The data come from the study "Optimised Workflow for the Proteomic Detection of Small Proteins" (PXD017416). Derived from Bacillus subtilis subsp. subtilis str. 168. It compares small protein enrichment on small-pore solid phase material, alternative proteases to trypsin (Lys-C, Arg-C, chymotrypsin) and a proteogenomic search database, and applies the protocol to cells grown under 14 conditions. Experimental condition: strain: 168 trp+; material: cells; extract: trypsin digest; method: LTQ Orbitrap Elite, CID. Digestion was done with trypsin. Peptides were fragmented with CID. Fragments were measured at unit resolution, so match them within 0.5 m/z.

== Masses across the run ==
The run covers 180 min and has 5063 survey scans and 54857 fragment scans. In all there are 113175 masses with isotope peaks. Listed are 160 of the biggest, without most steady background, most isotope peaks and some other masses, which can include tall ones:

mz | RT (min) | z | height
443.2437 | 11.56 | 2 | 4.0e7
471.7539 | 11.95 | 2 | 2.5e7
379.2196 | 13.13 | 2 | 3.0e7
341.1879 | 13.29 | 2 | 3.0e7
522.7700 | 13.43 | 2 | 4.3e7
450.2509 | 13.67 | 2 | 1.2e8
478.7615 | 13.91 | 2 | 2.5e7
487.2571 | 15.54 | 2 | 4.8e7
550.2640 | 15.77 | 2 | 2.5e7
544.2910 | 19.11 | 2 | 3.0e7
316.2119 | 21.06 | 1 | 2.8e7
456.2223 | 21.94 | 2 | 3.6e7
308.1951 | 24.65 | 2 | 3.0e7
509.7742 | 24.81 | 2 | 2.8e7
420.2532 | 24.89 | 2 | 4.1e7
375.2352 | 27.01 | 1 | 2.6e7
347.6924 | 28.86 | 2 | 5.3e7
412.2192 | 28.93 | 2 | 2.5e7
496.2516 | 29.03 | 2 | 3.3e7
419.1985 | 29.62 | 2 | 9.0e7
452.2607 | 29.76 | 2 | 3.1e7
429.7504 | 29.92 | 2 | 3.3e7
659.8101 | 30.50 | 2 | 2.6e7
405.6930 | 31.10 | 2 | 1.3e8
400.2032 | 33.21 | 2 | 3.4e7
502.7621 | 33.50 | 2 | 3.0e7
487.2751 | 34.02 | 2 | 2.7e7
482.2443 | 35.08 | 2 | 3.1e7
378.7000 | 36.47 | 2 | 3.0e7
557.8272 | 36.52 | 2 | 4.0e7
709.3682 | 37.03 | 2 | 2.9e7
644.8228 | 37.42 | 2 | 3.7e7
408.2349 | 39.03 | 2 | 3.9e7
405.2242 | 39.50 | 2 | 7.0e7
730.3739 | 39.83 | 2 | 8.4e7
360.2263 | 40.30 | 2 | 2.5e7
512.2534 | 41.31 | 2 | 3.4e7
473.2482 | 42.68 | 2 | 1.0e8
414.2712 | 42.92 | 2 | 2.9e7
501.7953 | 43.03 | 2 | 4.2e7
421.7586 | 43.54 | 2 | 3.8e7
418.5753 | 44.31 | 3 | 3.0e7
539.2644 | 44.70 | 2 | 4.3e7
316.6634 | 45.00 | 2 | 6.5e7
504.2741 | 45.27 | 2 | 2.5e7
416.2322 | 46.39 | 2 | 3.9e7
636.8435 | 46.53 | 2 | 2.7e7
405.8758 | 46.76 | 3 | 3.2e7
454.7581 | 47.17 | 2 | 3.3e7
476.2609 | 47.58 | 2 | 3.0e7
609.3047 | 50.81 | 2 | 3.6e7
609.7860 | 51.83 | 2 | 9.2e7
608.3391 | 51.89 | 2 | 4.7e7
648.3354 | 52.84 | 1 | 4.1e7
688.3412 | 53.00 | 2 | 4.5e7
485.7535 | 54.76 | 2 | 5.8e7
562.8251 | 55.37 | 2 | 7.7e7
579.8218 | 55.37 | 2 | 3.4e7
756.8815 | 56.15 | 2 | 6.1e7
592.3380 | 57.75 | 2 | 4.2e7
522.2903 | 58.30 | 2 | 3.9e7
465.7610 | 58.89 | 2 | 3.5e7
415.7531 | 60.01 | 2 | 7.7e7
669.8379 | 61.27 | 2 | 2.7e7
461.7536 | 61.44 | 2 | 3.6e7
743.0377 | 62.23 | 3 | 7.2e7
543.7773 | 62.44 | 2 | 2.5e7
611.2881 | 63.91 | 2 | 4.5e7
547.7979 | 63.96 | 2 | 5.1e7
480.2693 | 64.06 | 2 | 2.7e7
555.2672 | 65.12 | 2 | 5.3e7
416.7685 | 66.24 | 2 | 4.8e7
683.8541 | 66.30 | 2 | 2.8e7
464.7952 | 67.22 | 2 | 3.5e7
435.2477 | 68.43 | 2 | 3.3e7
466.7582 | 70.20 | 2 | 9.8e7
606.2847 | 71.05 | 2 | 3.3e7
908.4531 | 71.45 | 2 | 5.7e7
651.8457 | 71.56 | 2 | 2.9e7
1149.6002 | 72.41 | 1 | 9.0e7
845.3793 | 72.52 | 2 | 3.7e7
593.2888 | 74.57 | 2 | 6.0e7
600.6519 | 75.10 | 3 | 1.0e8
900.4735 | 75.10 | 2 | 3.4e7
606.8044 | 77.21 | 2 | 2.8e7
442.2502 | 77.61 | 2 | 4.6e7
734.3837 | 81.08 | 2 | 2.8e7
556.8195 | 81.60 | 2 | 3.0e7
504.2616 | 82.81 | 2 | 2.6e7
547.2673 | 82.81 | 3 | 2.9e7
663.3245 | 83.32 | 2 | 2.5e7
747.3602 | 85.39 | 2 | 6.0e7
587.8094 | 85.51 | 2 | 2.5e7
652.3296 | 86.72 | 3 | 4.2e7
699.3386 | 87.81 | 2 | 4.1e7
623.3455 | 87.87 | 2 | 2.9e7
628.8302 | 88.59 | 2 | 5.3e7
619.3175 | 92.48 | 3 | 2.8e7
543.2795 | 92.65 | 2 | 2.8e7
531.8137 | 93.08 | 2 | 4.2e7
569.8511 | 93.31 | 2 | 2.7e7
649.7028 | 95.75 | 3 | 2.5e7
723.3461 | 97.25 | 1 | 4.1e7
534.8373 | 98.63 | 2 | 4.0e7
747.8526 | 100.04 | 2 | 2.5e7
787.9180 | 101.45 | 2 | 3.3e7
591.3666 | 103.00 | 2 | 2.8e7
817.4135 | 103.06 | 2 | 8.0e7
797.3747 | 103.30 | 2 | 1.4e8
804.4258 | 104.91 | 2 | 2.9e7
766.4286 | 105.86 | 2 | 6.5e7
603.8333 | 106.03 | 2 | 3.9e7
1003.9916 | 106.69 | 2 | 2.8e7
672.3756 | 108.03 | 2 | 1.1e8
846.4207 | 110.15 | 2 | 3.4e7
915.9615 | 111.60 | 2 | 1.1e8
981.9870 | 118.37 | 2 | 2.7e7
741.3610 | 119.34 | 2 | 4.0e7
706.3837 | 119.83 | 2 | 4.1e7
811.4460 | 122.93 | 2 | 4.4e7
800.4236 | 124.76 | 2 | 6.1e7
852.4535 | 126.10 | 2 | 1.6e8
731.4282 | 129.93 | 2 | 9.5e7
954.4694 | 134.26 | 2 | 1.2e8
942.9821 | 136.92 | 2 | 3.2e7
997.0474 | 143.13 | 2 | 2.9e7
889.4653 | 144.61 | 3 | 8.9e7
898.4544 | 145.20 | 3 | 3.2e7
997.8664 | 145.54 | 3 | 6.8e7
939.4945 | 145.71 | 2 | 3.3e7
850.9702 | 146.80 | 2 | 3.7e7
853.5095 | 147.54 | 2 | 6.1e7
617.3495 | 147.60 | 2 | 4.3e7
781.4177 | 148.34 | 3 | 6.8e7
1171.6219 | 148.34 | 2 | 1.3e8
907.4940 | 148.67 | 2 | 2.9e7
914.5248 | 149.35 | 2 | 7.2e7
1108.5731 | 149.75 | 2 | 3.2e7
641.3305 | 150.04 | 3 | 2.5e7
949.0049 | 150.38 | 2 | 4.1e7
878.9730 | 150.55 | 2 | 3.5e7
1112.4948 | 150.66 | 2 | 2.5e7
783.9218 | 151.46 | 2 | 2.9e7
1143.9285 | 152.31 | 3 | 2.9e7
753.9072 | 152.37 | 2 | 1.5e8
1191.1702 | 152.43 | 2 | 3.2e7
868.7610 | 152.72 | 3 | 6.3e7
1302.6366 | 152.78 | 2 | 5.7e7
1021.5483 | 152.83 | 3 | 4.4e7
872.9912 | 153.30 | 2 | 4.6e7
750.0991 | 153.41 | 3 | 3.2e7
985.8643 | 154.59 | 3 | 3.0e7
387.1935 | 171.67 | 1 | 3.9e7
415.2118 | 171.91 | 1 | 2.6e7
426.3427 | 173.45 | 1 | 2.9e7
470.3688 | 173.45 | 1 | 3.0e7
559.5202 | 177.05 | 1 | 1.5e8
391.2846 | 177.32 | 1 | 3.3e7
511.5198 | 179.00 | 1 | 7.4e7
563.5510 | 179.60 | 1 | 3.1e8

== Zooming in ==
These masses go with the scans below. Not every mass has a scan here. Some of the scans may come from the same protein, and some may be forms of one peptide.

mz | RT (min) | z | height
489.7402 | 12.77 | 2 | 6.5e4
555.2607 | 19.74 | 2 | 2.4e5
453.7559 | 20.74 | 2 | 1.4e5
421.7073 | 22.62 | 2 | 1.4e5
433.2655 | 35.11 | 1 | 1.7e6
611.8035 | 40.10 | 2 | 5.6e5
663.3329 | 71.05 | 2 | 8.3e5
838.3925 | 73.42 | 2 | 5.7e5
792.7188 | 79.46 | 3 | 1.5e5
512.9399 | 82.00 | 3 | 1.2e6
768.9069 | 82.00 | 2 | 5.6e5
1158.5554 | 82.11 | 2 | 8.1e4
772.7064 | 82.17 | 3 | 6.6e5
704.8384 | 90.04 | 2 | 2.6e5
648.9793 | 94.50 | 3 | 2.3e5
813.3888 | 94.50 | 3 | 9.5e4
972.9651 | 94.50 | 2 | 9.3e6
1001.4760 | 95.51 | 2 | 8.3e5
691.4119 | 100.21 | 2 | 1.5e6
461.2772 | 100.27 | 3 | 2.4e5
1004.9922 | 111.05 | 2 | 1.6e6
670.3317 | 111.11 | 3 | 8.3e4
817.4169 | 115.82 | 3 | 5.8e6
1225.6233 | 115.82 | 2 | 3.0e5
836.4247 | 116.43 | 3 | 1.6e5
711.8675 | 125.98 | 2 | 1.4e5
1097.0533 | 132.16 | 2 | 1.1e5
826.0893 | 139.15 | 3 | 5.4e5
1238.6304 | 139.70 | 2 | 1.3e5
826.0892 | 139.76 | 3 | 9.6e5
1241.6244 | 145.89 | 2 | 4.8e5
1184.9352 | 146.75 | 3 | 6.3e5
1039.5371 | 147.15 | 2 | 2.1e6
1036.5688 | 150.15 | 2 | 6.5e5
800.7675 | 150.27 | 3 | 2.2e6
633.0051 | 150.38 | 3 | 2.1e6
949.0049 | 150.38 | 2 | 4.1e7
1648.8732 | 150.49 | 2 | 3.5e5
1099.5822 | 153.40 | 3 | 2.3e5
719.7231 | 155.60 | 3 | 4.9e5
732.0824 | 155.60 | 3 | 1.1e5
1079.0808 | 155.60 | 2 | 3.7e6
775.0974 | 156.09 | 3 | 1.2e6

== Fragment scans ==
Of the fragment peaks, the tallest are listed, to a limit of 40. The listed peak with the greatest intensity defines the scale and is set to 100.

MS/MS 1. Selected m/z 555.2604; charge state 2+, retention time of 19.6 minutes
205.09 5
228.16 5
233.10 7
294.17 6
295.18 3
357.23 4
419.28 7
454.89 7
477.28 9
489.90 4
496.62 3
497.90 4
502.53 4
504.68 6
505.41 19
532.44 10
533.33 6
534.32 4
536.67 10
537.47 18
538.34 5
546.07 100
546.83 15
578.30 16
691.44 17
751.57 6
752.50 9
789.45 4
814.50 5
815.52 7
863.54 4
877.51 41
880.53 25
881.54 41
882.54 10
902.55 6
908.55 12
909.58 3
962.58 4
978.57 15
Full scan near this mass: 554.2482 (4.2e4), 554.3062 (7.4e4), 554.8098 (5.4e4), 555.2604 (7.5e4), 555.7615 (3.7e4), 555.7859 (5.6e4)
Fragment annotation: y4 = 477.28; y5 +T = 578.30; y6 +I = 691.44; y8 +GE = 877.51; y9 +T = 978.57; y9++ = 489.90; b2 +MT = 233.10; b4 +GE = 419.28; b5 +I = 532.44; a2 = 205.09; p-H2O++ = 546.07
Ranking:
- MTGEITSENK | high

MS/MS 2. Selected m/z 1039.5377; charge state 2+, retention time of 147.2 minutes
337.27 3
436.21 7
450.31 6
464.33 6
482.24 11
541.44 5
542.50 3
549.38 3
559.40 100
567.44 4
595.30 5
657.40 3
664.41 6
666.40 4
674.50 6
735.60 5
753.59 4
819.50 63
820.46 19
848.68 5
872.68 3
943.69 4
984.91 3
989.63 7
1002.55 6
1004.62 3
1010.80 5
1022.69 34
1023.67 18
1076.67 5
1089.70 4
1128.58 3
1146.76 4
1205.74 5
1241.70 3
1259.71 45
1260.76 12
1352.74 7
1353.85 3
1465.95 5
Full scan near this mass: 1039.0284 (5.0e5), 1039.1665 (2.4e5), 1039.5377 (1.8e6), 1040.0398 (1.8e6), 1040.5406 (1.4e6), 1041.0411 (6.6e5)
Fragment annotation: y7 = 819.50; y9 +GI = 989.63; y10 +S = 1076.67; y11 +E = 1205.74; y12 +F = 1352.74; y13 +L = 1465.95; b8 = 1002.55; b9 +S = 1089.70; b10 +G = 1146.76; b11 +I = 1259.71; b4-H2O = 482.24; b5-H2O = 595.30; b10-H2O = 1128.58; b11-H2O = 1241.70; y7 iso1 = 820.46; b11 iso1 = 1260.76; y12 iso1 = 1353.85
Ranking:
- EEQIILFESGIPGFLEEK | fairly high

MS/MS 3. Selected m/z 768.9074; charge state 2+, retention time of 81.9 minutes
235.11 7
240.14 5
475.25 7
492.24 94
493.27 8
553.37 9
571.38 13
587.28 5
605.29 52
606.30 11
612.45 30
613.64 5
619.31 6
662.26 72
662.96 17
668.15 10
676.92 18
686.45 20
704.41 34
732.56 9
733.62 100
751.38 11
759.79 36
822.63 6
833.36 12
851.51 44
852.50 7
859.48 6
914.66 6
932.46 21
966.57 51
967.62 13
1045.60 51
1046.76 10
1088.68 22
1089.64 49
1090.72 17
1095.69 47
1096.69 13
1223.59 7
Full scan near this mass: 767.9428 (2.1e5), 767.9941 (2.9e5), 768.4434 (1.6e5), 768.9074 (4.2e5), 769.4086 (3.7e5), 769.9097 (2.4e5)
Fragment annotation: y4 = 492.24; y5 +L = 605.29; y6 +V = 704.41; y7 +F = 851.51; y8 +D = 966.57; y9 +E = 1095.69; y10 +K = 1223.59; y10++ = 612.45; y11++ +E = 676.92; y12++ +L = 733.62; b5 = 571.38; b6 +D = 686.45; b7 +F = 833.36; b8 +V = 932.46; b9 +L = 1045.60; y4-NH3 = 475.25; y5-H2O = 587.28; b5-H2O = 553.37; b8-H2O = 914.66; p-H2O++ = 759.79; y4 iso1 = 493.27; y5 iso1 = 606.30; y7 iso1 = 852.50; y8 iso1 = 967.62; b9 iso1 = 1046.76; y9 iso1 = 1096.69
Ranking:
- ALEKEDFVLPGYR | high

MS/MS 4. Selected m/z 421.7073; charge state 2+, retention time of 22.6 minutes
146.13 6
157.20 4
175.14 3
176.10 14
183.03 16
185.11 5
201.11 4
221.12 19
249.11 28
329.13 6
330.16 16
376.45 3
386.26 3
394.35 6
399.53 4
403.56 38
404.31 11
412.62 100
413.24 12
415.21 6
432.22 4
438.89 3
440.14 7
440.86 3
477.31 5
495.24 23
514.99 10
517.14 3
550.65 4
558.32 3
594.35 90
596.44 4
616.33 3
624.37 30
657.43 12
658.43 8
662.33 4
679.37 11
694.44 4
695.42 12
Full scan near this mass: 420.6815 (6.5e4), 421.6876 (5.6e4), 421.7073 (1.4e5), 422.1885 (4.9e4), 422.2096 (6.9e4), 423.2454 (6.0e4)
Fragment annotation: y3 +C(+57.02)SK = 394.35; y4 +T = 495.24; y5 +V = 594.35; y6 +T = 695.42; b2 +FT = 249.11; y4-H2O = 477.31; b3-H2O = 330.16; a2 = 221.12; p-H2O++ = 412.62
Ranking:
- FTVTC(+57.02)SK | medium

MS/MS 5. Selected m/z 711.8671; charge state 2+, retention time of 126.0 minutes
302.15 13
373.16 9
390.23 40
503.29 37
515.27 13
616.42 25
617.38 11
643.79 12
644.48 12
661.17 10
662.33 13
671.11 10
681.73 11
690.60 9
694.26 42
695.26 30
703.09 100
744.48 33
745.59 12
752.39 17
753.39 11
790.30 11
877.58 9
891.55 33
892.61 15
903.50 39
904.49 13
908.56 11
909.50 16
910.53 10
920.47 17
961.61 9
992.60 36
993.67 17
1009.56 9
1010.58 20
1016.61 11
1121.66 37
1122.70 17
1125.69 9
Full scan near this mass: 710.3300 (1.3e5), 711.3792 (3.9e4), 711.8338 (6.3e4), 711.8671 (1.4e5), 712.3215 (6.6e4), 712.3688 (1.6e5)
Fragment annotation: y3 +NEK = 390.23; y4 +L = 503.29; y5 +I = 616.42; y6 +Q = 744.48; y7 +F = 891.55; y8 +T = 992.60; y9 +E = 1121.66; b2 +(+26.02)-QF = 302.15; b7 = 920.47; b4-NH3 = 515.27; b5-NH3 = 662.33; b6-NH3 = 790.30; b7-NH3 = 903.50; b8-NH3 = 1016.61; y3-NH3 or y6++ = 373.16; p-H2O++ = 703.09; y5 iso1 = 617.38; y6 iso1 = 745.59; y7 iso1 = 892.61; b7-NH3 iso1 = 904.49; y8 iso1 = 993.67; y9 iso1 = 1122.70
Ranking:
- (+26.02)-QFETFQILNEK | medium

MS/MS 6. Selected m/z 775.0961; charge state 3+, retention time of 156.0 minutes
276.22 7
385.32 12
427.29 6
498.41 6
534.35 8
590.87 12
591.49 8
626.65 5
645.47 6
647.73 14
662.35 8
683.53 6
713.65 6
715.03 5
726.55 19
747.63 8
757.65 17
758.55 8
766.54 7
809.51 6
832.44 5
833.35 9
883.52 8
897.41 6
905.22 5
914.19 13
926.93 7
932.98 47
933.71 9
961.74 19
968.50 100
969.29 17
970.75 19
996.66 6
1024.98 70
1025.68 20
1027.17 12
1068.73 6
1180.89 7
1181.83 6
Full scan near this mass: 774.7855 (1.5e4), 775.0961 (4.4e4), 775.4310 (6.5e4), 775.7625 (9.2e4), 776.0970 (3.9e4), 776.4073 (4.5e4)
Fragment annotation: y2 +KE = 276.22; y17++ = 926.93; b3 +(+57.02)-ITL = 385.32; b10++ = 534.35; b11 +L = 1180.89; b11++ = 590.87; b12++ +L = 647.73; b15++ +EEI = 833.35; b17++ +QA = 932.98; b18++ +A = 968.50; b19++ +L = 1024.98; y8-H2O = 883.52; b11 iso1 = 1181.83
Ranking:
- (+57.02)-ITLSPEGAQLLLEEIQAALKE | very low

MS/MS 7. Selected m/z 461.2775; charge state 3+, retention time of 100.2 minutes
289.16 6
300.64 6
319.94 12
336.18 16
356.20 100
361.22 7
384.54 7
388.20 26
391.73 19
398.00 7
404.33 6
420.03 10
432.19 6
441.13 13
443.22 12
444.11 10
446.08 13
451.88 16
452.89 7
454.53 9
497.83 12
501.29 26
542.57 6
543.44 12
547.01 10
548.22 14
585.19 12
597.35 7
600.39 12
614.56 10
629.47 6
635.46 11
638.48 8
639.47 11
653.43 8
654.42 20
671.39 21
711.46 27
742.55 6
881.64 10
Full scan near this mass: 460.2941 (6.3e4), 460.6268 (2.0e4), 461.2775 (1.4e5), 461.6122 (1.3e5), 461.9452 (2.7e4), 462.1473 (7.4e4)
Fragment annotation: y2 +NR = 289.16; y3 +V = 388.20; y4 +I = 501.29; y5 +I = 614.56; y6 +P = 711.46; y6++ = 356.20; y7++ +A = 391.73; b6 = 600.39; b6++ = 300.64; b7 +A = 671.39; b7++ = 336.18; b9 +PI = 881.64; b9++ = 441.13; b10++ +I = 497.83; b9-H2O++ = 432.19
Ranking:
- STANLLAPIIVNR | high

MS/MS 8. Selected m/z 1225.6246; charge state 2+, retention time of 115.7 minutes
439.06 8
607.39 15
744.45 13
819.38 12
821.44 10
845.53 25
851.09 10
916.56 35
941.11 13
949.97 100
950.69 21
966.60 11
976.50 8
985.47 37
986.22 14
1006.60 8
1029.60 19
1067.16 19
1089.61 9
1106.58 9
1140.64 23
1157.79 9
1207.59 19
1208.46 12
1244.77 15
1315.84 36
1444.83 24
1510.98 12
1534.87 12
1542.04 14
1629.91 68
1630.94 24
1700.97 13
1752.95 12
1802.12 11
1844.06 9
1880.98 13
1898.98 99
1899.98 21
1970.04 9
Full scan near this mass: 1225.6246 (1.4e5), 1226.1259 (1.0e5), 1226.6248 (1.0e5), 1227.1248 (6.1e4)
Fragment annotation: y5 = 607.39; y6 +H = 744.45; y7 +T = 845.53; y8 +A = 916.56; y9 +I = 1029.60; y10 +Q = 1157.79; y11 +S = 1244.77; y12 +A = 1315.84; y13 +E = 1444.83; y15 +GQ = 1629.91; y16 +A = 1700.97; y16++ = 851.09; y17 +T = 1802.12; y18 +P = 1898.98; y18++ = 949.97; y19 +A = 1970.04; y19++ = 985.47; y20++ +Y = 1067.16; b8 = 821.44; b10 +GQ = 1006.60; b15 = 1534.87; b18 +ATH = 1844.06; y18-H2O = 1880.98; y18-H2O++ = 941.11; y10-NH3 or y21++ = 1140.64; y15 iso1 = 1630.94; y18 iso1 = 1899.98
Ranking:
- LGFYAPTAGQEASQIATHFALEK | high

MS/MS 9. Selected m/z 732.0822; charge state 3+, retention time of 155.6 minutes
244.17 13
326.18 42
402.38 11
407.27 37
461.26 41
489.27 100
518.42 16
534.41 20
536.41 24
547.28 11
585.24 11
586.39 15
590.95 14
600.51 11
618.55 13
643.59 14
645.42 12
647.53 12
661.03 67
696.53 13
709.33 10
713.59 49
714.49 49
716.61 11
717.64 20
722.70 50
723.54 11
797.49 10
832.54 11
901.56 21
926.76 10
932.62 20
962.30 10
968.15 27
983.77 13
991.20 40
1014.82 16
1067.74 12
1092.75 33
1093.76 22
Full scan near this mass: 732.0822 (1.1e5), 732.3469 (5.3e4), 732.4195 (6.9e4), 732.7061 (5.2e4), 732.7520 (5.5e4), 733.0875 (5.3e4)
Fragment annotation: y4 = 402.38; y6 +IQ = 643.59; y8 +EE = 901.56; y9 +L = 1014.82; y18++ = 962.30; b10 = 1067.74; b10++ = 534.41; b11++ +L = 590.95; b12++ +L = 647.53; b17++ = 932.62; b18++ +A = 968.15; a2 = 244.17
Ranking:
- (+57.02)-ITLSPEGAQLLLEEIQAALK | very low

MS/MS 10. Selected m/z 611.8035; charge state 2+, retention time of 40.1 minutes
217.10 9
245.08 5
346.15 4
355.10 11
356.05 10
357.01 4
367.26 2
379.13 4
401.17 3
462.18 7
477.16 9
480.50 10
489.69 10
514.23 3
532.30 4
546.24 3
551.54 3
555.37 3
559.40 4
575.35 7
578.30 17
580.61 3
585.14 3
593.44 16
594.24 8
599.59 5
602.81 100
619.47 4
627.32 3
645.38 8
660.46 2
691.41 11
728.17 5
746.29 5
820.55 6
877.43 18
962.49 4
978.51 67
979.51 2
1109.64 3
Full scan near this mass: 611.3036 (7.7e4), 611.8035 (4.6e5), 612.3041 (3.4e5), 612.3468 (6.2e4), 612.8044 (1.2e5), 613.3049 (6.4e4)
Relative to scan 1, this peptide measures about 113.09 Da heavier. Shared peaks include that scan's y4, y5, y6, y8, y9 and y9++. Moved by the same mass: that scan's b2 to 346.15 (b3 here), b4 to 532.30 (b5 here), b5 to 645.38 (b6 here).
Fragment annotation: y4 = 477.16; y5 +T = 578.30; y6 +I = 691.41; y7 +E = 820.55; y8 +G = 877.43; y9 +T = 978.51; y9++ = 489.69; y10 +M = 1109.64; y10++ = 555.37; b2 +LM = 245.08; b3 +T = 346.15; b5 +GE = 532.30; b6 +I = 645.38; b7 +T = 746.29; b9 +SE = 962.49; b5-H2O = 514.23; b6-H2O = 627.32; a2 = 217.10; p-H2O++ = 602.81; y9 iso1 = 979.51
Ranking:
- LMTGEITSENK | high

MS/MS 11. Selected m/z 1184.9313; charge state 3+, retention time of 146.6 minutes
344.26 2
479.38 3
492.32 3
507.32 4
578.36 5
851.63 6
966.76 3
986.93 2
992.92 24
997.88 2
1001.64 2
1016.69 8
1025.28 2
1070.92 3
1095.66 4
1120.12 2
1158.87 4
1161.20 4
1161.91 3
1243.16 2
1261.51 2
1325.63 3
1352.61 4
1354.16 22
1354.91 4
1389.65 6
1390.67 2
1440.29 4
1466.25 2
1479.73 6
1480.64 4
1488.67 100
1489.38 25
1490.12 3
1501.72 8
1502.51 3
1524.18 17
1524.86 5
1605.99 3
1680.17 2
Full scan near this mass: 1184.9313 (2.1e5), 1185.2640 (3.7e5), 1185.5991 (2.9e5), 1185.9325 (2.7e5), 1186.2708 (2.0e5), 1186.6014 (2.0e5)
Fragment annotation: y4 = 492.32; y7 +FVL = 851.63; y8 +D = 966.76; y9 +E = 1095.66; y11 +EK = 1352.61; y20++ = 1161.20; y22++ +EA = 1261.51; y24++ +GQ = 1354.16; y25++ +A = 1389.65; y27++ +PT = 1488.67; y27+++ = 992.92; y28++ +A = 1524.18; y29+++ +Y = 1070.92; b3 +(+26.02)-LGF = 344.26; b4 +Y = 507.32; b5 +A = 578.36; a4 = 479.38
Ranking:
- (+26.02)-LGFYAPTAGQEASQIATHFALEKEDFVLPGYR | low

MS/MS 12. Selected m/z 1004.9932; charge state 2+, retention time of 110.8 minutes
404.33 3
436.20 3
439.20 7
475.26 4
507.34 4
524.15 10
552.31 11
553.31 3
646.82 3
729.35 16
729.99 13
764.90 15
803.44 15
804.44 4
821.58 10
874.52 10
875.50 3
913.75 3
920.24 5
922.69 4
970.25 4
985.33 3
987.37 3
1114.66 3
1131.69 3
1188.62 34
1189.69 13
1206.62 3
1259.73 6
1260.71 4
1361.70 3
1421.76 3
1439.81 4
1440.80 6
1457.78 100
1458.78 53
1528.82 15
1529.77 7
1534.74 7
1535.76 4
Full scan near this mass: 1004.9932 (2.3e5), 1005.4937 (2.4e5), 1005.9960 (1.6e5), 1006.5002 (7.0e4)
Compared with scan 8, the neutral mass is about 441.26 Da lighter. The peaks in common include scan 8's b8 and b15. Shifted by that mass: scan 8's y7 to 404.33 (y3 here), y8 to 475.26 (y4 here), y12 to 874.52 (y8 here), y15 to 1188.62 (y11 here), y16 to 1259.73 (y12 here).
Fragment annotation: y3 +THF = 404.33; y4 +A = 475.26; y8 = 874.52; y10 +QE = 1131.69; y11 +G = 1188.62; y12 +A = 1259.73; y14 +PT = 1457.78; y14++ = 729.35; y15 +A = 1528.82; y15++ = 764.90; y17++ +FY = 920.24; b5 = 552.31; b8 +PTA = 821.58; b12 = 1206.62; b14 +SQ = 1421.76; b15 +I = 1534.74; y10-NH3 = 1114.66; y14-H2O = 1439.81; y14-NH3 = 1440.80; y7 or b8-H2O = 803.44; b5 iso1 = 553.31; y8 iso1 = 875.50; y11 iso1 = 1189.69; y12 iso1 = 1260.71; y14 iso1 = 1458.78; y15 iso1 = 1529.77; b15 iso1 = 1535.76
Ranking:
- LGFYAPTAGQEASQIATHF | high

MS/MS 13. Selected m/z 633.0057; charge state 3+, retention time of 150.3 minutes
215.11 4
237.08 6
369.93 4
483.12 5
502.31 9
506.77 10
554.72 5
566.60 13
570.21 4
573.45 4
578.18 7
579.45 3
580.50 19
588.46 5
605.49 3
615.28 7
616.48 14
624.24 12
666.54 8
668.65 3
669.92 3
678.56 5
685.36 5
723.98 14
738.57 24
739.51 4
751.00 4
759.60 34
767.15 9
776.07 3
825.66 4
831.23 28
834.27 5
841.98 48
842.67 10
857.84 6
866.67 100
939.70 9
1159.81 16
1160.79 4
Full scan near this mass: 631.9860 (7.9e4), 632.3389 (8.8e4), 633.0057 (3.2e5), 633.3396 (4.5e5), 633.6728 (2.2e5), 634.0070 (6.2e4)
Fragment annotation: y2 +AF = 237.08; y6 = 738.57; y10++ = 616.48; y14++ = 841.98; b2 +DV = 215.11; b6 = 666.54; b10 = 1159.81; b10++ = 580.50; b13++ +PLY = 767.15; b14++ +Q = 831.23; b15++ +A = 866.67; y6 iso1 = 739.51; b10 iso1 = 1160.79
Ranking:
- DVPQLIWHGLPLYQAF | fairly high

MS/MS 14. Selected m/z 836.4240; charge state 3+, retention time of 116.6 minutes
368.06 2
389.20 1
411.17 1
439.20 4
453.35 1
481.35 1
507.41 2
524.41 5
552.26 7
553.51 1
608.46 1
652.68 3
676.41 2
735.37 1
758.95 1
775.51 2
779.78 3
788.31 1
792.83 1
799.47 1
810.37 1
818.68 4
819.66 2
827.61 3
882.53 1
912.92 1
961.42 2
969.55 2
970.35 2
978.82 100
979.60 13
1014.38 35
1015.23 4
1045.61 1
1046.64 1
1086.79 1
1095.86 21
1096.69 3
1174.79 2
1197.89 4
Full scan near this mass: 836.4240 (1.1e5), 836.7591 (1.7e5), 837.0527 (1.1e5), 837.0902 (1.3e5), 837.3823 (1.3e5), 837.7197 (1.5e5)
Fragment annotation: y18++ = 978.82; y18+++ = 652.68; y19++ +A = 1014.38; y19+++ = 676.41; y20++ +Y = 1095.86; y21+++ +F = 779.78; y22++ +G = 1197.89; b5 = 552.26; a5 = 524.41
Ranking:
- LGFYAPTAGQEASQIATH(+57.02)FALEK | very low
- LGFYAPTAGQE(+57.02)ASQIATHFALEK | very low
The doubt is over which residue is modified.

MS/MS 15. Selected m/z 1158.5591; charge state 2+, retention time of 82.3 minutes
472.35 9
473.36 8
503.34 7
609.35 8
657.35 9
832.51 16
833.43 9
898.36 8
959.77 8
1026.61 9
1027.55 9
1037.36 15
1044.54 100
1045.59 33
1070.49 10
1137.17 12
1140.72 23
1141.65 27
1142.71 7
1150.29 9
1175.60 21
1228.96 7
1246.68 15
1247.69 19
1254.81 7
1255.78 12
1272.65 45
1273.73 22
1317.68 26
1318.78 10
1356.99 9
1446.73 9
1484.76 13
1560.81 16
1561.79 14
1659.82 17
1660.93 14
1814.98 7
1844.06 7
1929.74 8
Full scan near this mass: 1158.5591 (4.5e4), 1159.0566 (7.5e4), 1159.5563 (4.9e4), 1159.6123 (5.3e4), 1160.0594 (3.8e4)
Fragment annotation: y4 = 503.34; y7 +LTD = 832.51; y9 +PD = 1044.54; y10 +M = 1175.60; y11 +A = 1246.68; y12 +A = 1317.68; y13 +E = 1446.73; y14 +N = 1560.81; y15 +V = 1659.82; y19++ = 1037.36; b6 = 657.35; b10 = 1070.49; b11 +A = 1141.65; b12 +M = 1272.65; b14 +PD = 1484.76; y9-H2O = 1026.61; b12-H2O = 1254.81; y7 iso1 = 833.43; y9 iso1 = 1045.59; b11 iso1 = 1142.71; b12 iso1 = 1273.73; y12 iso1 = 1318.78; y14 iso1 = 1561.79; y15 iso1 = 1660.93
Ranking:
- NEKGEVVNEAAMPDLTDDQLK | high

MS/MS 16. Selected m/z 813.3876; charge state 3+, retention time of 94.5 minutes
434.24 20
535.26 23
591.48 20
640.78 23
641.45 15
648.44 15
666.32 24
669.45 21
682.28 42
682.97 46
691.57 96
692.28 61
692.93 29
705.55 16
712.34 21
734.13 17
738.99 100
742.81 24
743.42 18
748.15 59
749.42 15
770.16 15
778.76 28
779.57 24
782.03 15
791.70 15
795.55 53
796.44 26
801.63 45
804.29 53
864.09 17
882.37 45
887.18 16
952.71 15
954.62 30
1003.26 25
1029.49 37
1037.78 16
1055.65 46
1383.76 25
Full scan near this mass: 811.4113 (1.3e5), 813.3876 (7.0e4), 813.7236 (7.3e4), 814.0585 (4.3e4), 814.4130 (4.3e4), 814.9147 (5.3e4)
Fragment annotation: y4 = 434.24; y5 +T = 535.26; y6 +M = 666.32; y7 +E = 795.55; y8 +S = 882.37; y9 +F = 1029.49; y12 +PEQ = 1383.76; y12++ = 692.28; y13++ +T = 742.81; y15++ +LE = 864.09; b7 = 712.34; b9 +LE = 954.62; b10 +T = 1055.65; b12++ +PE = 641.45; b13++ +Q = 705.55; b14++ +F = 778.76; b16++ +SE = 887.18; b17++ +M = 952.71; b18++ +T = 1003.26; b14-H2O++ = 770.16; b19-H2O++ = 1037.78; y7 iso1 = 796.44
Ranking:
- KVENGALLETPEQFSEMTSGDR | fairly high

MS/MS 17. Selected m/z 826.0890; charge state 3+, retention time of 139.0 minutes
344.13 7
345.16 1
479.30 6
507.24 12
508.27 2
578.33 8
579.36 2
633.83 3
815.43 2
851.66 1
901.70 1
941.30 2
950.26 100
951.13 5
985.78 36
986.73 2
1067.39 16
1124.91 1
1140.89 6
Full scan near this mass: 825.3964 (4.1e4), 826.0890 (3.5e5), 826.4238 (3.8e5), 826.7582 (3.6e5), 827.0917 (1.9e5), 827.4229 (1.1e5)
Fragment annotation: y15++ = 815.43; y18++ +PTA = 950.26; y18+++ = 633.83; y19++ +A = 985.78; y20++ +Y = 1067.39; y21++ +F = 1140.89; b3 +(+26.02)-LGF = 344.13; b4 +Y = 507.24; b5 +A = 578.33; a4 = 479.30; b4 iso1 = 508.27; b5 iso1 = 579.36
Ranking:
- (+26.02)-LGFYAPTAGQEASQIATHFALEK | low

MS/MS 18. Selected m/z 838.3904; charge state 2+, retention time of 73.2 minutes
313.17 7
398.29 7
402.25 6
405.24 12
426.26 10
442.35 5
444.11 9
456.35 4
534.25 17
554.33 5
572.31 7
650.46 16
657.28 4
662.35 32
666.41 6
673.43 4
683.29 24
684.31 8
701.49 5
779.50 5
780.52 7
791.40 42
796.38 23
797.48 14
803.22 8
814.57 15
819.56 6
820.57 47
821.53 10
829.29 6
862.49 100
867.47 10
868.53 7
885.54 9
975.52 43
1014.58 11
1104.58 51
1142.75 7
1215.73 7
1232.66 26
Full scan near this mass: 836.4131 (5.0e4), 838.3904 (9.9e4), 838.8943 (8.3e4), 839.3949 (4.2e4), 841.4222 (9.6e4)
Fragment annotation: y3 +TER = 405.24; y4 +E = 534.25; y5 +Q = 662.35; y6 +E = 791.40; y7 +A = 862.49; y8 +I = 975.52; y9 +E = 1104.58; y10 +Q = 1232.66; b4 = 444.11; b5 +Q = 572.31; b6 +E = 701.49; b7 +I = 814.57; b8 +A = 885.54; b9 +E = 1014.58; b10 +Q = 1142.75; y10-NH3 = 1215.73; b3-H2O = 313.17; b4-H2O = 426.26; b5-H2O = 554.33; b6-H2O = 683.29; b7-H2O = 796.38; b8-H2O = 867.47; b7-H2O iso1 = 797.48
Ranking:
- ESNLQEIAEQETER | high

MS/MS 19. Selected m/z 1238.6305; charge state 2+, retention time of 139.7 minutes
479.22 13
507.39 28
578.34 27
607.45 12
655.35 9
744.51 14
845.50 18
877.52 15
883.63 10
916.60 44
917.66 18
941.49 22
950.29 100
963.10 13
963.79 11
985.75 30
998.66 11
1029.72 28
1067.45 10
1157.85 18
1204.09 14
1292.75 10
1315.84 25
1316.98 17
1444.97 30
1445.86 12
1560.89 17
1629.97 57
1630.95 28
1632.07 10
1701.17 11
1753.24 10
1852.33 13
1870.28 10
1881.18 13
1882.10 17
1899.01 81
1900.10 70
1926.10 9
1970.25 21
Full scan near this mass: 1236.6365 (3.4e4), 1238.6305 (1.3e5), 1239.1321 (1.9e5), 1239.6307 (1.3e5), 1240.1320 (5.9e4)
Against scan 8, this peptide measures about 26.01 Da heavier. Shared peaks include that scan's y13, y15, y16, y18, y18++, y19, y19++ and y20++. Moved by the same mass: scan 8's b15 to 1560.89.
Fragment annotation: y5 = 607.45; y6 +H = 744.51; y7 +T = 845.50; y8 +A = 916.60; y9 +I = 1029.72; y10 +Q = 1157.85; y12 +AS = 1315.84; y13 +E = 1444.97; y15 +GQ = 1629.97; y16 +A = 1701.17; y18 +PT = 1899.01; y18++ = 950.29; y19 +A = 1970.25; y19++ = 985.75; y20++ +Y = 1067.45; b4 = 507.39; b5 +A = 578.34; b15 = 1560.89; y18-NH3 = 1882.10; y8 iso1 = 917.66; y12 iso1 = 1316.98; y13 iso1 = 1445.86; y15 iso1 = 1630.95; y18 iso1 = 1900.10
Ranking:
- (+26.02)-LGFYAPTAGQEASQIATHFALEK | fairly high

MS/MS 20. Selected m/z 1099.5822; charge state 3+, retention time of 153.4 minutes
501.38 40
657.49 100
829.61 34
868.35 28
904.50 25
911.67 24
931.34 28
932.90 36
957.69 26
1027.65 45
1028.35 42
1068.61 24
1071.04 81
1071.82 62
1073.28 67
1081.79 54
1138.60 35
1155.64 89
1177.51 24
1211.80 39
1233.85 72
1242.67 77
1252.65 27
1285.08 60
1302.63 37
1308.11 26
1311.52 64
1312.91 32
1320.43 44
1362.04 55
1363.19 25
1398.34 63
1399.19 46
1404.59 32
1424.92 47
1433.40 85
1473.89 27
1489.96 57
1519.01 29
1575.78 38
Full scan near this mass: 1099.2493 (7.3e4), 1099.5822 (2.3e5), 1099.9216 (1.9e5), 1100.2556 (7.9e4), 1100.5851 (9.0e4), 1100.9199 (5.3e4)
Fragment annotation: y5 = 501.38; y7 +GV = 657.49; y9 +TA = 829.61; y10 +Q = 957.69; y12 +YI = 1233.85; y13 +Q = 1362.04; y15 +GA = 1489.96; y20++ = 1028.35; b11 = 1155.64; b12 +S = 1242.67; b17++ = 904.50; b18++ +G = 932.90; b24++ = 1285.08; b31++ = 1575.78; b11-NH3 = 1138.60; y13 iso1 = 1363.19
Ranking:
- GNQMPDDVNALSPQ(+0.98)IIIGAQYIQTAGVALGLK | very low
- GNQMPDDVNALSPQ(+0.98)IIIGAQYIQTAGVALGIK | very low
- GNQMPDDVNALSPQIIIGAQYIQTAGVALGLK selected as M+1 | very low

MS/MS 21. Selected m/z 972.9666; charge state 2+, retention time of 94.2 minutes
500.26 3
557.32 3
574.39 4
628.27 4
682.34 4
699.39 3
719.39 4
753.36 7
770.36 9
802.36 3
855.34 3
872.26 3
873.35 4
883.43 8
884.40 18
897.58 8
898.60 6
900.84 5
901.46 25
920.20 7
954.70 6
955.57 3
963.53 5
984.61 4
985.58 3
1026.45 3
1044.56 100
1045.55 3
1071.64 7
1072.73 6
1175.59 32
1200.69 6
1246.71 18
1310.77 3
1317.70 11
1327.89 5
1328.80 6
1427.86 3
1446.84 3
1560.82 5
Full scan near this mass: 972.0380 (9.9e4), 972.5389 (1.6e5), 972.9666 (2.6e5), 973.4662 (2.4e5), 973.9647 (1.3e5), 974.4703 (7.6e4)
Against scan 15, this peptide measures about 371.18 Da lighter. The peaks in common include that scan's y9, y10, y11, y12, y13 and y14. Moved by the same mass: that scan's b10 to 699.39 (b7 here), b11 to 770.36 (b8 here), b12 to 901.46 (b9 here).
Fragment annotation: y6 = 719.39; y9 +PDL = 1044.56; y10 +M = 1175.59; y11 +A = 1246.71; y12 +A = 1317.70; y13 +E = 1446.84; y14 +N = 1560.82; b6 = 628.27; b7 +A = 699.39; b8 +A = 770.36; b9 +M = 901.46; y9-H2O = 1026.45; b7-NH3 = 682.34; b8-NH3 = 753.36; b9-H2O = 883.43; b9-NH3 = 884.40; b13-NH3 = 1310.77; y9 iso1 = 1045.55
Ranking:
- GEVVNEAAMPDLTDDQLK | fairly high

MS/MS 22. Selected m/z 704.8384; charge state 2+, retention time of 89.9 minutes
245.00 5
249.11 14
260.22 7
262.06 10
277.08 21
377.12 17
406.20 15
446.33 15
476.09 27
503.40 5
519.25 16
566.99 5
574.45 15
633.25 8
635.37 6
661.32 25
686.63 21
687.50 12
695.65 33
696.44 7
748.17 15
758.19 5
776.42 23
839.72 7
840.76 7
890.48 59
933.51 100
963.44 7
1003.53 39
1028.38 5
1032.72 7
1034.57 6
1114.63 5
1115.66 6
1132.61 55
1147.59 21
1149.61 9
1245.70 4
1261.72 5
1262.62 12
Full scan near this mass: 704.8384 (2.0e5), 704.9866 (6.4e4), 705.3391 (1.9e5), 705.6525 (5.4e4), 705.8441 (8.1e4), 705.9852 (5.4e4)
Fragment annotation: y2 +LK = 260.22; y3 +W = 446.33; y4 +Q = 574.45; y5 +S = 661.32; y6 +D = 776.42; y7 +N = 890.48; y8 +L = 1003.53; y9 +E = 1132.61; y9++ = 566.99; y10 +E = 1261.72; b2 +FE = 277.08; b3 +E = 406.20; b4 +L = 519.25; b5 +N = 633.25; b8 +DSQ = 963.44; b9 +W = 1149.61; b10 +L = 1262.62; y9-H2O = 1114.63; y9-NH3 = 1115.66; b10-NH3 = 1245.70; a2 = 249.11; p-H2O++ = 695.65
Ranking:
- FEELNDSQWLK | high

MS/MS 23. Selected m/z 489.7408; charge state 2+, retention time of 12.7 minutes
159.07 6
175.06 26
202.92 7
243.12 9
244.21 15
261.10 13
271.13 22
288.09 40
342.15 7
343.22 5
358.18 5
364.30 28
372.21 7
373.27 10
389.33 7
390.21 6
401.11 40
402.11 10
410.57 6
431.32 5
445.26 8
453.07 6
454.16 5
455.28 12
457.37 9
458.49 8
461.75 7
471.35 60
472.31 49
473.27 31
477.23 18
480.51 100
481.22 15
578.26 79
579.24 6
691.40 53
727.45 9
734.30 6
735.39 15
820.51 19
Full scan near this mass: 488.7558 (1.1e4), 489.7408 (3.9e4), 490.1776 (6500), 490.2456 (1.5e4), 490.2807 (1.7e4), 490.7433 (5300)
Relative to scan 1, this peptide measures about 131.04 Da lighter. The peaks in common include that scan's y4, y5 and y6. Shifted by that mass: scan 1's b4 to 288.09 (b3 here), b5 to 401.11 (b4 here).
Fragment annotation: y2 +NK = 261.10; y3 +E = 390.21; y4 +S = 477.23; y5 +T = 578.26; y6 +I = 691.40; y7 +E = 820.51; b2 +TG = 159.07; b3 +E = 288.09; b4 +I = 401.11; y2-H2O = 243.12; y2-NH3 = 244.21; y3-H2O = 372.21; b3-NH3 = 271.13; p-H2O++ = 480.51; b4 iso1 = 402.11; y5 iso1 = 579.24
Ranking:
- TGEITSENK | high

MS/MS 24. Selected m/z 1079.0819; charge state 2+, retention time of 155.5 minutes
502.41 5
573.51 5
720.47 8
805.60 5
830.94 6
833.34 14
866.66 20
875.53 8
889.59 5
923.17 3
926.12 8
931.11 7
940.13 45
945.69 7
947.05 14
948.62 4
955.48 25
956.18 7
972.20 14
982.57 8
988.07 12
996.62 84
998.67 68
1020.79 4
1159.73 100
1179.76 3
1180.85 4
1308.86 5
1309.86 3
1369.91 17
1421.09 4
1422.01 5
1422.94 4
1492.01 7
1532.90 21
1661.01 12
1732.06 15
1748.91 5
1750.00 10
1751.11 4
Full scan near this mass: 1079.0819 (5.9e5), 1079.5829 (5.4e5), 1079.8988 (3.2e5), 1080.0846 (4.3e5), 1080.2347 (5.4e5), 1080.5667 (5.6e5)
Compared with scan 13, the neutral mass is about 260.15 Da heavier. The peaks in common include scan 13's b10 and b15++. Moved by the same mass, divided by the ion's charge: scan 13's y6 to 998.67 (y8 here), y14++ to 972.20 (y16++ here).
Fragment annotation: y8 = 998.67; y12 = 1492.01; y16++ = 972.20; b10 = 1159.73; b12 +PL = 1369.91; b13 +Y = 1532.90; b14 +Q = 1661.01; b15 +A = 1732.06; b15++ = 866.66; b16++ +F = 940.13; b17++ +L = 996.62
Ranking:
- DVPQLIWHGLPLYQAFLF | high

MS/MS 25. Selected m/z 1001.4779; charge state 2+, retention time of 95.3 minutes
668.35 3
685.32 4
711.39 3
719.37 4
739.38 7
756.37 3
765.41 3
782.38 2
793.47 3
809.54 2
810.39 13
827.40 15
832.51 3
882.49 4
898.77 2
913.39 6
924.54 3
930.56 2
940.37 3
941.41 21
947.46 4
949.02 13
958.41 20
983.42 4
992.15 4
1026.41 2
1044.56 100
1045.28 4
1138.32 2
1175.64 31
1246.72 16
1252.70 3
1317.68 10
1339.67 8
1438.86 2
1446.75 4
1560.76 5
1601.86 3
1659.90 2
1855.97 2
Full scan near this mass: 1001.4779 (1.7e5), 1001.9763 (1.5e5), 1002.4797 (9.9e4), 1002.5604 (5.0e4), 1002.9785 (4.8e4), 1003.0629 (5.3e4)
Against scan 21, this peptide measures about 57.02 Da heavier. The peaks in common include that scan's y6, y9, y10, y11, y12, y13 and y14. Shifted by that mass: scan 21's b6 to 685.32, b7 to 756.37, b8 to 827.40, b9 to 958.41.
Fragment annotation: y6 = 719.37; y7 +L = 832.51; y8 +D = 947.46; y9 +P = 1044.56; y10 +M = 1175.64; y11 +A = 1246.72; y12 +A = 1317.68; y13 +E = 1446.75; y14 +N = 1560.76; y15 +V = 1659.90; b6 = 685.32; b7 +A = 756.37; b8 +A = 827.40; b9 +M = 958.41; b17 = 1855.97; b6-NH3 = 668.35; b7-NH3 = 739.38; b8-H2O = 809.54; b8-NH3 = 810.39; b9-H2O = 940.37; b9-NH3 = 941.41
Ranking:
- (+57.02)-GEVVNEAAMPDLTDDQLK | low
- GE(+57.02)VVNEAAMPDLTDDQLK | very low
The doubt is over which residue is modified.

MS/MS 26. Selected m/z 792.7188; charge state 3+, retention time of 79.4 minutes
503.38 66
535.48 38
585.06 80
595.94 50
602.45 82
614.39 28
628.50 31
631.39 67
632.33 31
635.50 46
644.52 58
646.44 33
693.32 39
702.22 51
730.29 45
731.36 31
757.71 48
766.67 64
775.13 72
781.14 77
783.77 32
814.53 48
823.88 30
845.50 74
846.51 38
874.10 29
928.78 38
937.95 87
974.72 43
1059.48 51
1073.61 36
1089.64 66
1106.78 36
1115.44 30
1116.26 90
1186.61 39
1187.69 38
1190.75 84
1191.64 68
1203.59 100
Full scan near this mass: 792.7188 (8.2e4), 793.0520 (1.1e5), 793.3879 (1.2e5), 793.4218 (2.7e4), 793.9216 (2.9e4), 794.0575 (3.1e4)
Fragment annotation: none
Ranking: unidentified

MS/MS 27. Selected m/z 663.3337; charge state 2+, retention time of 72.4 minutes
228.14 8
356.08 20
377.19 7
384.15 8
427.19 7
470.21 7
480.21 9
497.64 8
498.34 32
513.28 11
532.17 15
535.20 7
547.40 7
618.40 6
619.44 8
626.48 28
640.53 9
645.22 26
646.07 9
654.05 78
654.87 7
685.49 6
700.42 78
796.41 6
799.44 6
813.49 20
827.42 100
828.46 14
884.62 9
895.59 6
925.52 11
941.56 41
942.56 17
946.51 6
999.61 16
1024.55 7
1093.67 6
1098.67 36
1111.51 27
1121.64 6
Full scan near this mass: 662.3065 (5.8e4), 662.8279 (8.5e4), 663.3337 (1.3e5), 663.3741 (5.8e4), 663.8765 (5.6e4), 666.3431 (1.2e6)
Fragment annotation: none
Ranking: no confident match

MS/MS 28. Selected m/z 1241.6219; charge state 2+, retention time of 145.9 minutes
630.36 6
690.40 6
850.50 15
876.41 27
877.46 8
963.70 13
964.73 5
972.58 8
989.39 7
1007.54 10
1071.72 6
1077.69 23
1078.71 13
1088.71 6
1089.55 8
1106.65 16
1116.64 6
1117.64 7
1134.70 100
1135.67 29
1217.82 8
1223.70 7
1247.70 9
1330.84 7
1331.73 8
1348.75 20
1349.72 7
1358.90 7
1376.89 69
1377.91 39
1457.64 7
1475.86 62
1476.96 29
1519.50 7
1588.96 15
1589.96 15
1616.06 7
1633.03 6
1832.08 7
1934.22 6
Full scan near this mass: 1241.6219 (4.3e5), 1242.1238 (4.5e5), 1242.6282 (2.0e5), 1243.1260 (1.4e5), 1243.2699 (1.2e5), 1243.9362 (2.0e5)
Fragment annotation: y6 = 690.40; y7 +C(+57.02) = 850.50; y8 +L = 963.70; y9 +N = 1077.69; y10 +G = 1134.70; y11 +L = 1247.70; y12 +E = 1376.89; y13 +V = 1475.86; y14 +I = 1588.96; y16 +NE = 1832.08; b9 = 1007.54; b10 +V = 1106.65; b12 +EL = 1348.75; b15 +GNL = 1633.03; y10-H2O = 1116.64; y10-NH3 = 1117.64; y12-H2O = 1358.90; b8-H2O = 876.41; b10-H2O = 1088.71; b10-NH3 = 1089.55; b12-H2O = 1330.84; b12-NH3 = 1331.73; y8 iso1 = 964.73; y9 iso1 = 1078.71; y10 iso1 = 1135.67; b12 iso1 = 1349.72; y12 iso1 = 1377.91; y13 iso1 = 1476.96; y14 iso1 = 1589.96
Ranking:
- EYGLSTNEIVELGNLC(+57.02)ELTSLK | fairly high

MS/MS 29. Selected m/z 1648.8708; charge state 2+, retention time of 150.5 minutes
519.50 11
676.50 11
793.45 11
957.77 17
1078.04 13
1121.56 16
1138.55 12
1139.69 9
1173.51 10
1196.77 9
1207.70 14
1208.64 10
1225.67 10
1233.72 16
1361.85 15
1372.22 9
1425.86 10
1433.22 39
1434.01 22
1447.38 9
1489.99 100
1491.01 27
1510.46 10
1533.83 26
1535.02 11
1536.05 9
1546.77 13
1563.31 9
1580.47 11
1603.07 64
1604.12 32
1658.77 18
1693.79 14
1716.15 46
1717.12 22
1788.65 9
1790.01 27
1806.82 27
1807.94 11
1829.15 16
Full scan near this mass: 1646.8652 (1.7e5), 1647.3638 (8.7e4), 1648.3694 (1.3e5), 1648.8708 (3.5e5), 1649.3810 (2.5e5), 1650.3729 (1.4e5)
Fragment annotation: y10 = 957.77; y12 +YI = 1233.72; y13 +Q = 1361.85; y15 +GA = 1489.99; y16 +I = 1603.07; y17 +I = 1716.15; y18 +I = 1829.15; y30++ = 1563.31; b16 = 1693.79; b17 +I = 1806.82; b11-NH3 = 1138.55; b12-NH3 = 1225.67; b17-NH3 = 1790.01; y28++ or y14 = 1433.22; b11-NH3 iso1 = 1139.69; y15 iso1 = 1491.01; y16 iso1 = 1604.12; y17 iso1 = 1717.12; b17 iso1 = 1807.94
Ranking:
- GNQMPDDVNALSPQIIIGAQYIQTAGVALGLK selected as M+1 | low
- GNQMPDDVNALSPQIIIGAQYIQTAGVALGIK selected as M+1 | low
These differ only by I and L, which have the same mass.

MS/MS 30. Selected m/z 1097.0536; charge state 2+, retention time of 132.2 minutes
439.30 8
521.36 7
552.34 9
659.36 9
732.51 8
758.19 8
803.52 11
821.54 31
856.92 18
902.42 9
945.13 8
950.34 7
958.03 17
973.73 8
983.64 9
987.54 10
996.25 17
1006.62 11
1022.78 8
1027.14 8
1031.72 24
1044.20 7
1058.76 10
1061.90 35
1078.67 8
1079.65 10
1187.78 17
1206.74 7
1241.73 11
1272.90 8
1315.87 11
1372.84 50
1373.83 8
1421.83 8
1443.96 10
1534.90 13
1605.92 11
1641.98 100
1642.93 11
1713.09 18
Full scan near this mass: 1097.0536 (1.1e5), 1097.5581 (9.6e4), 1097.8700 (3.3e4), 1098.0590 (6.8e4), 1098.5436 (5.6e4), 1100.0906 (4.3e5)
Against scan 12, the neutral mass is about 184.12 Da heavier. Shared peaks include that scan's b5, b8, b12, b14 and b15. Moved by the same mass: that scan's y4 to 659.36 (y6 here), y8 to 1058.76 (y10 here), y10 to 1315.87 (y12 here), y11 to 1372.84 (y13 here), y12 to 1443.96 (y14 here).
Fragment annotation: y6 = 659.36; y9 +SQI = 987.54; y10 +A = 1058.76; y11 +E = 1187.78; y12 +Q = 1315.87; y13 +G = 1372.84; y14 +A = 1443.96; y16 +PT = 1641.98; y17 +A = 1713.09; b5 = 552.34; b8 +PTA = 821.54; b10 +GQ = 1006.62; b12 +EA = 1206.74; b14 +SQ = 1421.83; b15 +I = 1534.90; b16 +A = 1605.92; b19++ +THF = 996.25; b7-H2O = 732.51; b8-H2O = 803.52; b20++ or y20-H2O++ = 1031.72; y13 iso1 = 1373.83; y16 iso1 = 1642.93
Ranking:
- LGFYAPTAGQEASQIATHFAL | high

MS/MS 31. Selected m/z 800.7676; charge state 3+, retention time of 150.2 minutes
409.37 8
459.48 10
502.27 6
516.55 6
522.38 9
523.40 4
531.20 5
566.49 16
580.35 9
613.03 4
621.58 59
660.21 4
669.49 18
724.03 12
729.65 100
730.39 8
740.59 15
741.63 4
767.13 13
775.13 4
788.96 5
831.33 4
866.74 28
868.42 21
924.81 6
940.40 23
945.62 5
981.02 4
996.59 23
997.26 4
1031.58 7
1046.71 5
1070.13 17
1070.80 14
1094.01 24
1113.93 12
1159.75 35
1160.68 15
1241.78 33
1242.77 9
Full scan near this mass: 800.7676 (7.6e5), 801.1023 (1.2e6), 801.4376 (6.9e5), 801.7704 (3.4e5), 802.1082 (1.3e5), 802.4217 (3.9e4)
Relative to scan 24, the neutral mass is about 243.13 Da heavier. Shared peaks include scan 24's b10, b15++, b16++ and b17++. Shifted by that mass, divided by the ion's charge: scan 24's y8 to 1241.78 (y10 here), y16++ to 1094.01 (y18++ here).
Fragment annotation: y3 +FSR = 409.37; y4 +L = 522.38; y5 +F = 669.49; y6 +A = 740.59; y8 +YQ = 1031.58; y8++ = 516.55; y10 +PL = 1241.78; y10++ = 621.58; y13++ +HGL = 775.13; y15++ +IW = 924.81; y16++ +L = 981.02; y18++ +PQ = 1094.01; y18+++ = 729.65; b9 = 1046.71; b10 +L = 1159.75; b10++ = 580.35; b13++ +PLY = 767.13; b14++ +Q = 831.33; b15++ +A = 866.74; b16++ +F = 940.40; b17++ +L = 996.59; b18++ +F = 1070.13; b19++ +S = 1113.93; y7 or y14++ = 868.42; y4 iso1 = 523.40; y6 iso1 = 741.63; b10 iso1 = 1160.68; y10 iso1 = 1242.77
Ranking:
- DVPQLIWHGLPLYQAFLFSR | high

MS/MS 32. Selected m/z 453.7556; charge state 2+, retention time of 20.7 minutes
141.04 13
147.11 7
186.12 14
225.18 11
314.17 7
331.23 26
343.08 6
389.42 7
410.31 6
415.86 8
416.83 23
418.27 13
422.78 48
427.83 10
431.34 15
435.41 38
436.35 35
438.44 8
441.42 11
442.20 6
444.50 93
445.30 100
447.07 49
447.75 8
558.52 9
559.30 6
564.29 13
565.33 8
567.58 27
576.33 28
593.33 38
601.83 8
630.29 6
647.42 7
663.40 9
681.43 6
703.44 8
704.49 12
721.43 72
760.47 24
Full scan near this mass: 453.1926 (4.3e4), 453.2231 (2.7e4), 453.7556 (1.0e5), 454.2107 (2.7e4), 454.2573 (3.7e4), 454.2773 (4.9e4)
Fragment annotation: y1 +K = 147.11; y3 +AI = 331.23; y5 +FD = 593.33; y6 +Q = 721.43; b1 +(+57.02)-K = 186.12; b2 +Q = 314.17; b4 +FD = 576.33; b5 +A = 647.42; b6 +I = 760.47; y6-H2O = 703.44; b5-NH3 = 630.29; p-H2O++ = 444.50
Ranking:
- (+57.02)-KQFDAIK | medium
- K(+57.02)QFDAIK | very low
The doubt is over which residue is modified.

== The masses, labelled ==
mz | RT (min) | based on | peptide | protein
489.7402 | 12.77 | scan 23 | TGEITSENK | abh
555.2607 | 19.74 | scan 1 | MTGEITSENK | abh
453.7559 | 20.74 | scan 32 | (+57.02)-KQFDAIK (site uncertain) | pdhA
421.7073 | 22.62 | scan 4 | FTVTC(+57.02)SK (uncertain) | truB, if the peptide is right
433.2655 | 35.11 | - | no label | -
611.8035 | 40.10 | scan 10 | LMTGEITSENK | abh
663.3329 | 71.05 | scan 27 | no label | -
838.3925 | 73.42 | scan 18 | ESNLQEIAEQETER | ykrK
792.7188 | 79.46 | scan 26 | no label | -
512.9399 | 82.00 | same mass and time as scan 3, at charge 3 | ALEKEDFVLPGYR | pdhA
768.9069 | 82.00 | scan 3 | ALEKEDFVLPGYR | pdhA
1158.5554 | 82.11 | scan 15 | NEKGEVVNEAAMPDLTDDQLK | pdhA
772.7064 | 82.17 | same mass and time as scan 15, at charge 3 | NEKGEVVNEAAMPDLTDDQLK | pdhA
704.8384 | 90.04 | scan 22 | FEELNDSQWLK | ykrK
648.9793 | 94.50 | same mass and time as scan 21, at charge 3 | GEVVNEAAMPDLTDDQLK | pdhA
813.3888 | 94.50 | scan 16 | KVENGALLETPEQFSEMTSGDR | truB
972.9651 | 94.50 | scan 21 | GEVVNEAAMPDLTDDQLK | pdhA
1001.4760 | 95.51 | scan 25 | (+57.02)-GEVVNEAAMPDLTDDQLK (uncertain) | pdhA, if the peptide is right
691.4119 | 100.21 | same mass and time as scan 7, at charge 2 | STANLLAPIIVNR | fliW
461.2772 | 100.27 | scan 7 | STANLLAPIIVNR | fliW
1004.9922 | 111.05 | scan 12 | LGFYAPTAGQEASQIATHF | pdhA
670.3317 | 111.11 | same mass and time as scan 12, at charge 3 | LGFYAPTAGQEASQIATHF | pdhA
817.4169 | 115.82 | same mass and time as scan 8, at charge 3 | LGFYAPTAGQEASQIATHFALEK | pdhA
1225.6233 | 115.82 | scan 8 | LGFYAPTAGQEASQIATHFALEK | pdhA
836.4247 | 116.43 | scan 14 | LGFYAPTAGQEASQIATH(+57.02)FALEK (only a guess) | pdhA, if the peptide is right
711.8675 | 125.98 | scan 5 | (+26.02)-QFETFQILNEK (uncertain) | pdhA, if the peptide is right
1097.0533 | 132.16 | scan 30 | LGFYAPTAGQEASQIATHFAL | pdhA
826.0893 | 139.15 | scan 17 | (+26.02)-LGFYAPTAGQEASQIATHFALEK (only a guess) | pdhA, if the peptide is right
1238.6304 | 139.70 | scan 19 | (+26.02)-LGFYAPTAGQEASQIATHFALEK | pdhA
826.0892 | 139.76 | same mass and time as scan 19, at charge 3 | (+26.02)-LGFYAPTAGQEASQIATHFALEK | pdhA
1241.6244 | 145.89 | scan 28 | EYGLSTNEIVELGNLC(+57.02)ELTSLK | ykrK
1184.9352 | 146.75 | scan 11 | (+26.02)-LGFYAPTAGQEASQIATHFALEKEDFVLPGYR (only a guess) | pdhA, if the peptide is right
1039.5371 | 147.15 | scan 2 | EEQIILFESGIPGFLEEK | fliW
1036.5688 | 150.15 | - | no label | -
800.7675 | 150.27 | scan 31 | DVPQLIWHGLPLYQAFLFSR | pdhA
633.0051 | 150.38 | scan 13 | DVPQLIWHGLPLYQAF | pdhA
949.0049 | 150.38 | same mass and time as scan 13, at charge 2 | DVPQLIWHGLPLYQAF | pdhA
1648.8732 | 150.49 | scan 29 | GNQMPDDVNALSPQIIIGAQYIQTAGVALGLK selected as M+1 (I or L uncertain) | pdhA
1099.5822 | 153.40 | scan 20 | GNQMPDDVNALSPQ(+0.98)IIIGAQYIQTAGVALGLK (only a guess) | pdhA, if the peptide is right
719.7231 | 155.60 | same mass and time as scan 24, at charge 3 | DVPQLIWHGLPLYQAFLF | pdhA
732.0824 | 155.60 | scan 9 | (+57.02)-ITLSPEGAQLLLEEIQAALK (only a guess) | abh, if the peptide is right
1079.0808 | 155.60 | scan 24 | DVPQLIWHGLPLYQAFLF | pdhA
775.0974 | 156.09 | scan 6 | (+57.02)-ITLSPEGAQLLLEEIQAALKE (only a guess) | abh, if the peptide is right

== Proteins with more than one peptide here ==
- Scans 1, 10 and 23: 3 peptides of Putative transition state regulator Abh (abh, P39758). These scans cover residues 55-65 of its 92 residues. Scans 6 and 9 may belong here too.
- Scans 2 and 7: 2 peptides of Flagellar assembly factor FliW (fliW, P96503). These scans cover residues 15-32 and 105-117 of its 143 residues.
- Scans 3, 8, 12, 13, 15, 19, 21, 24, 29, 30, 31 and 32: 11 peptides of Pyruvate dehydrogenase E1 component subunit alpha (pdhA, P21881). These scans cover residues 14-20, 30-50, 75-126 and 131-162 of its 371 residues. Scans 5, 11, 14, 17, 20 and 25 may belong here too.
- Scans 18, 22 and 28: 3 peptides of Uncharacterized protein YkrK (ykrK, O31656). These scans cover residues 62-83, 176-189 and 194-204 of its 233 residues.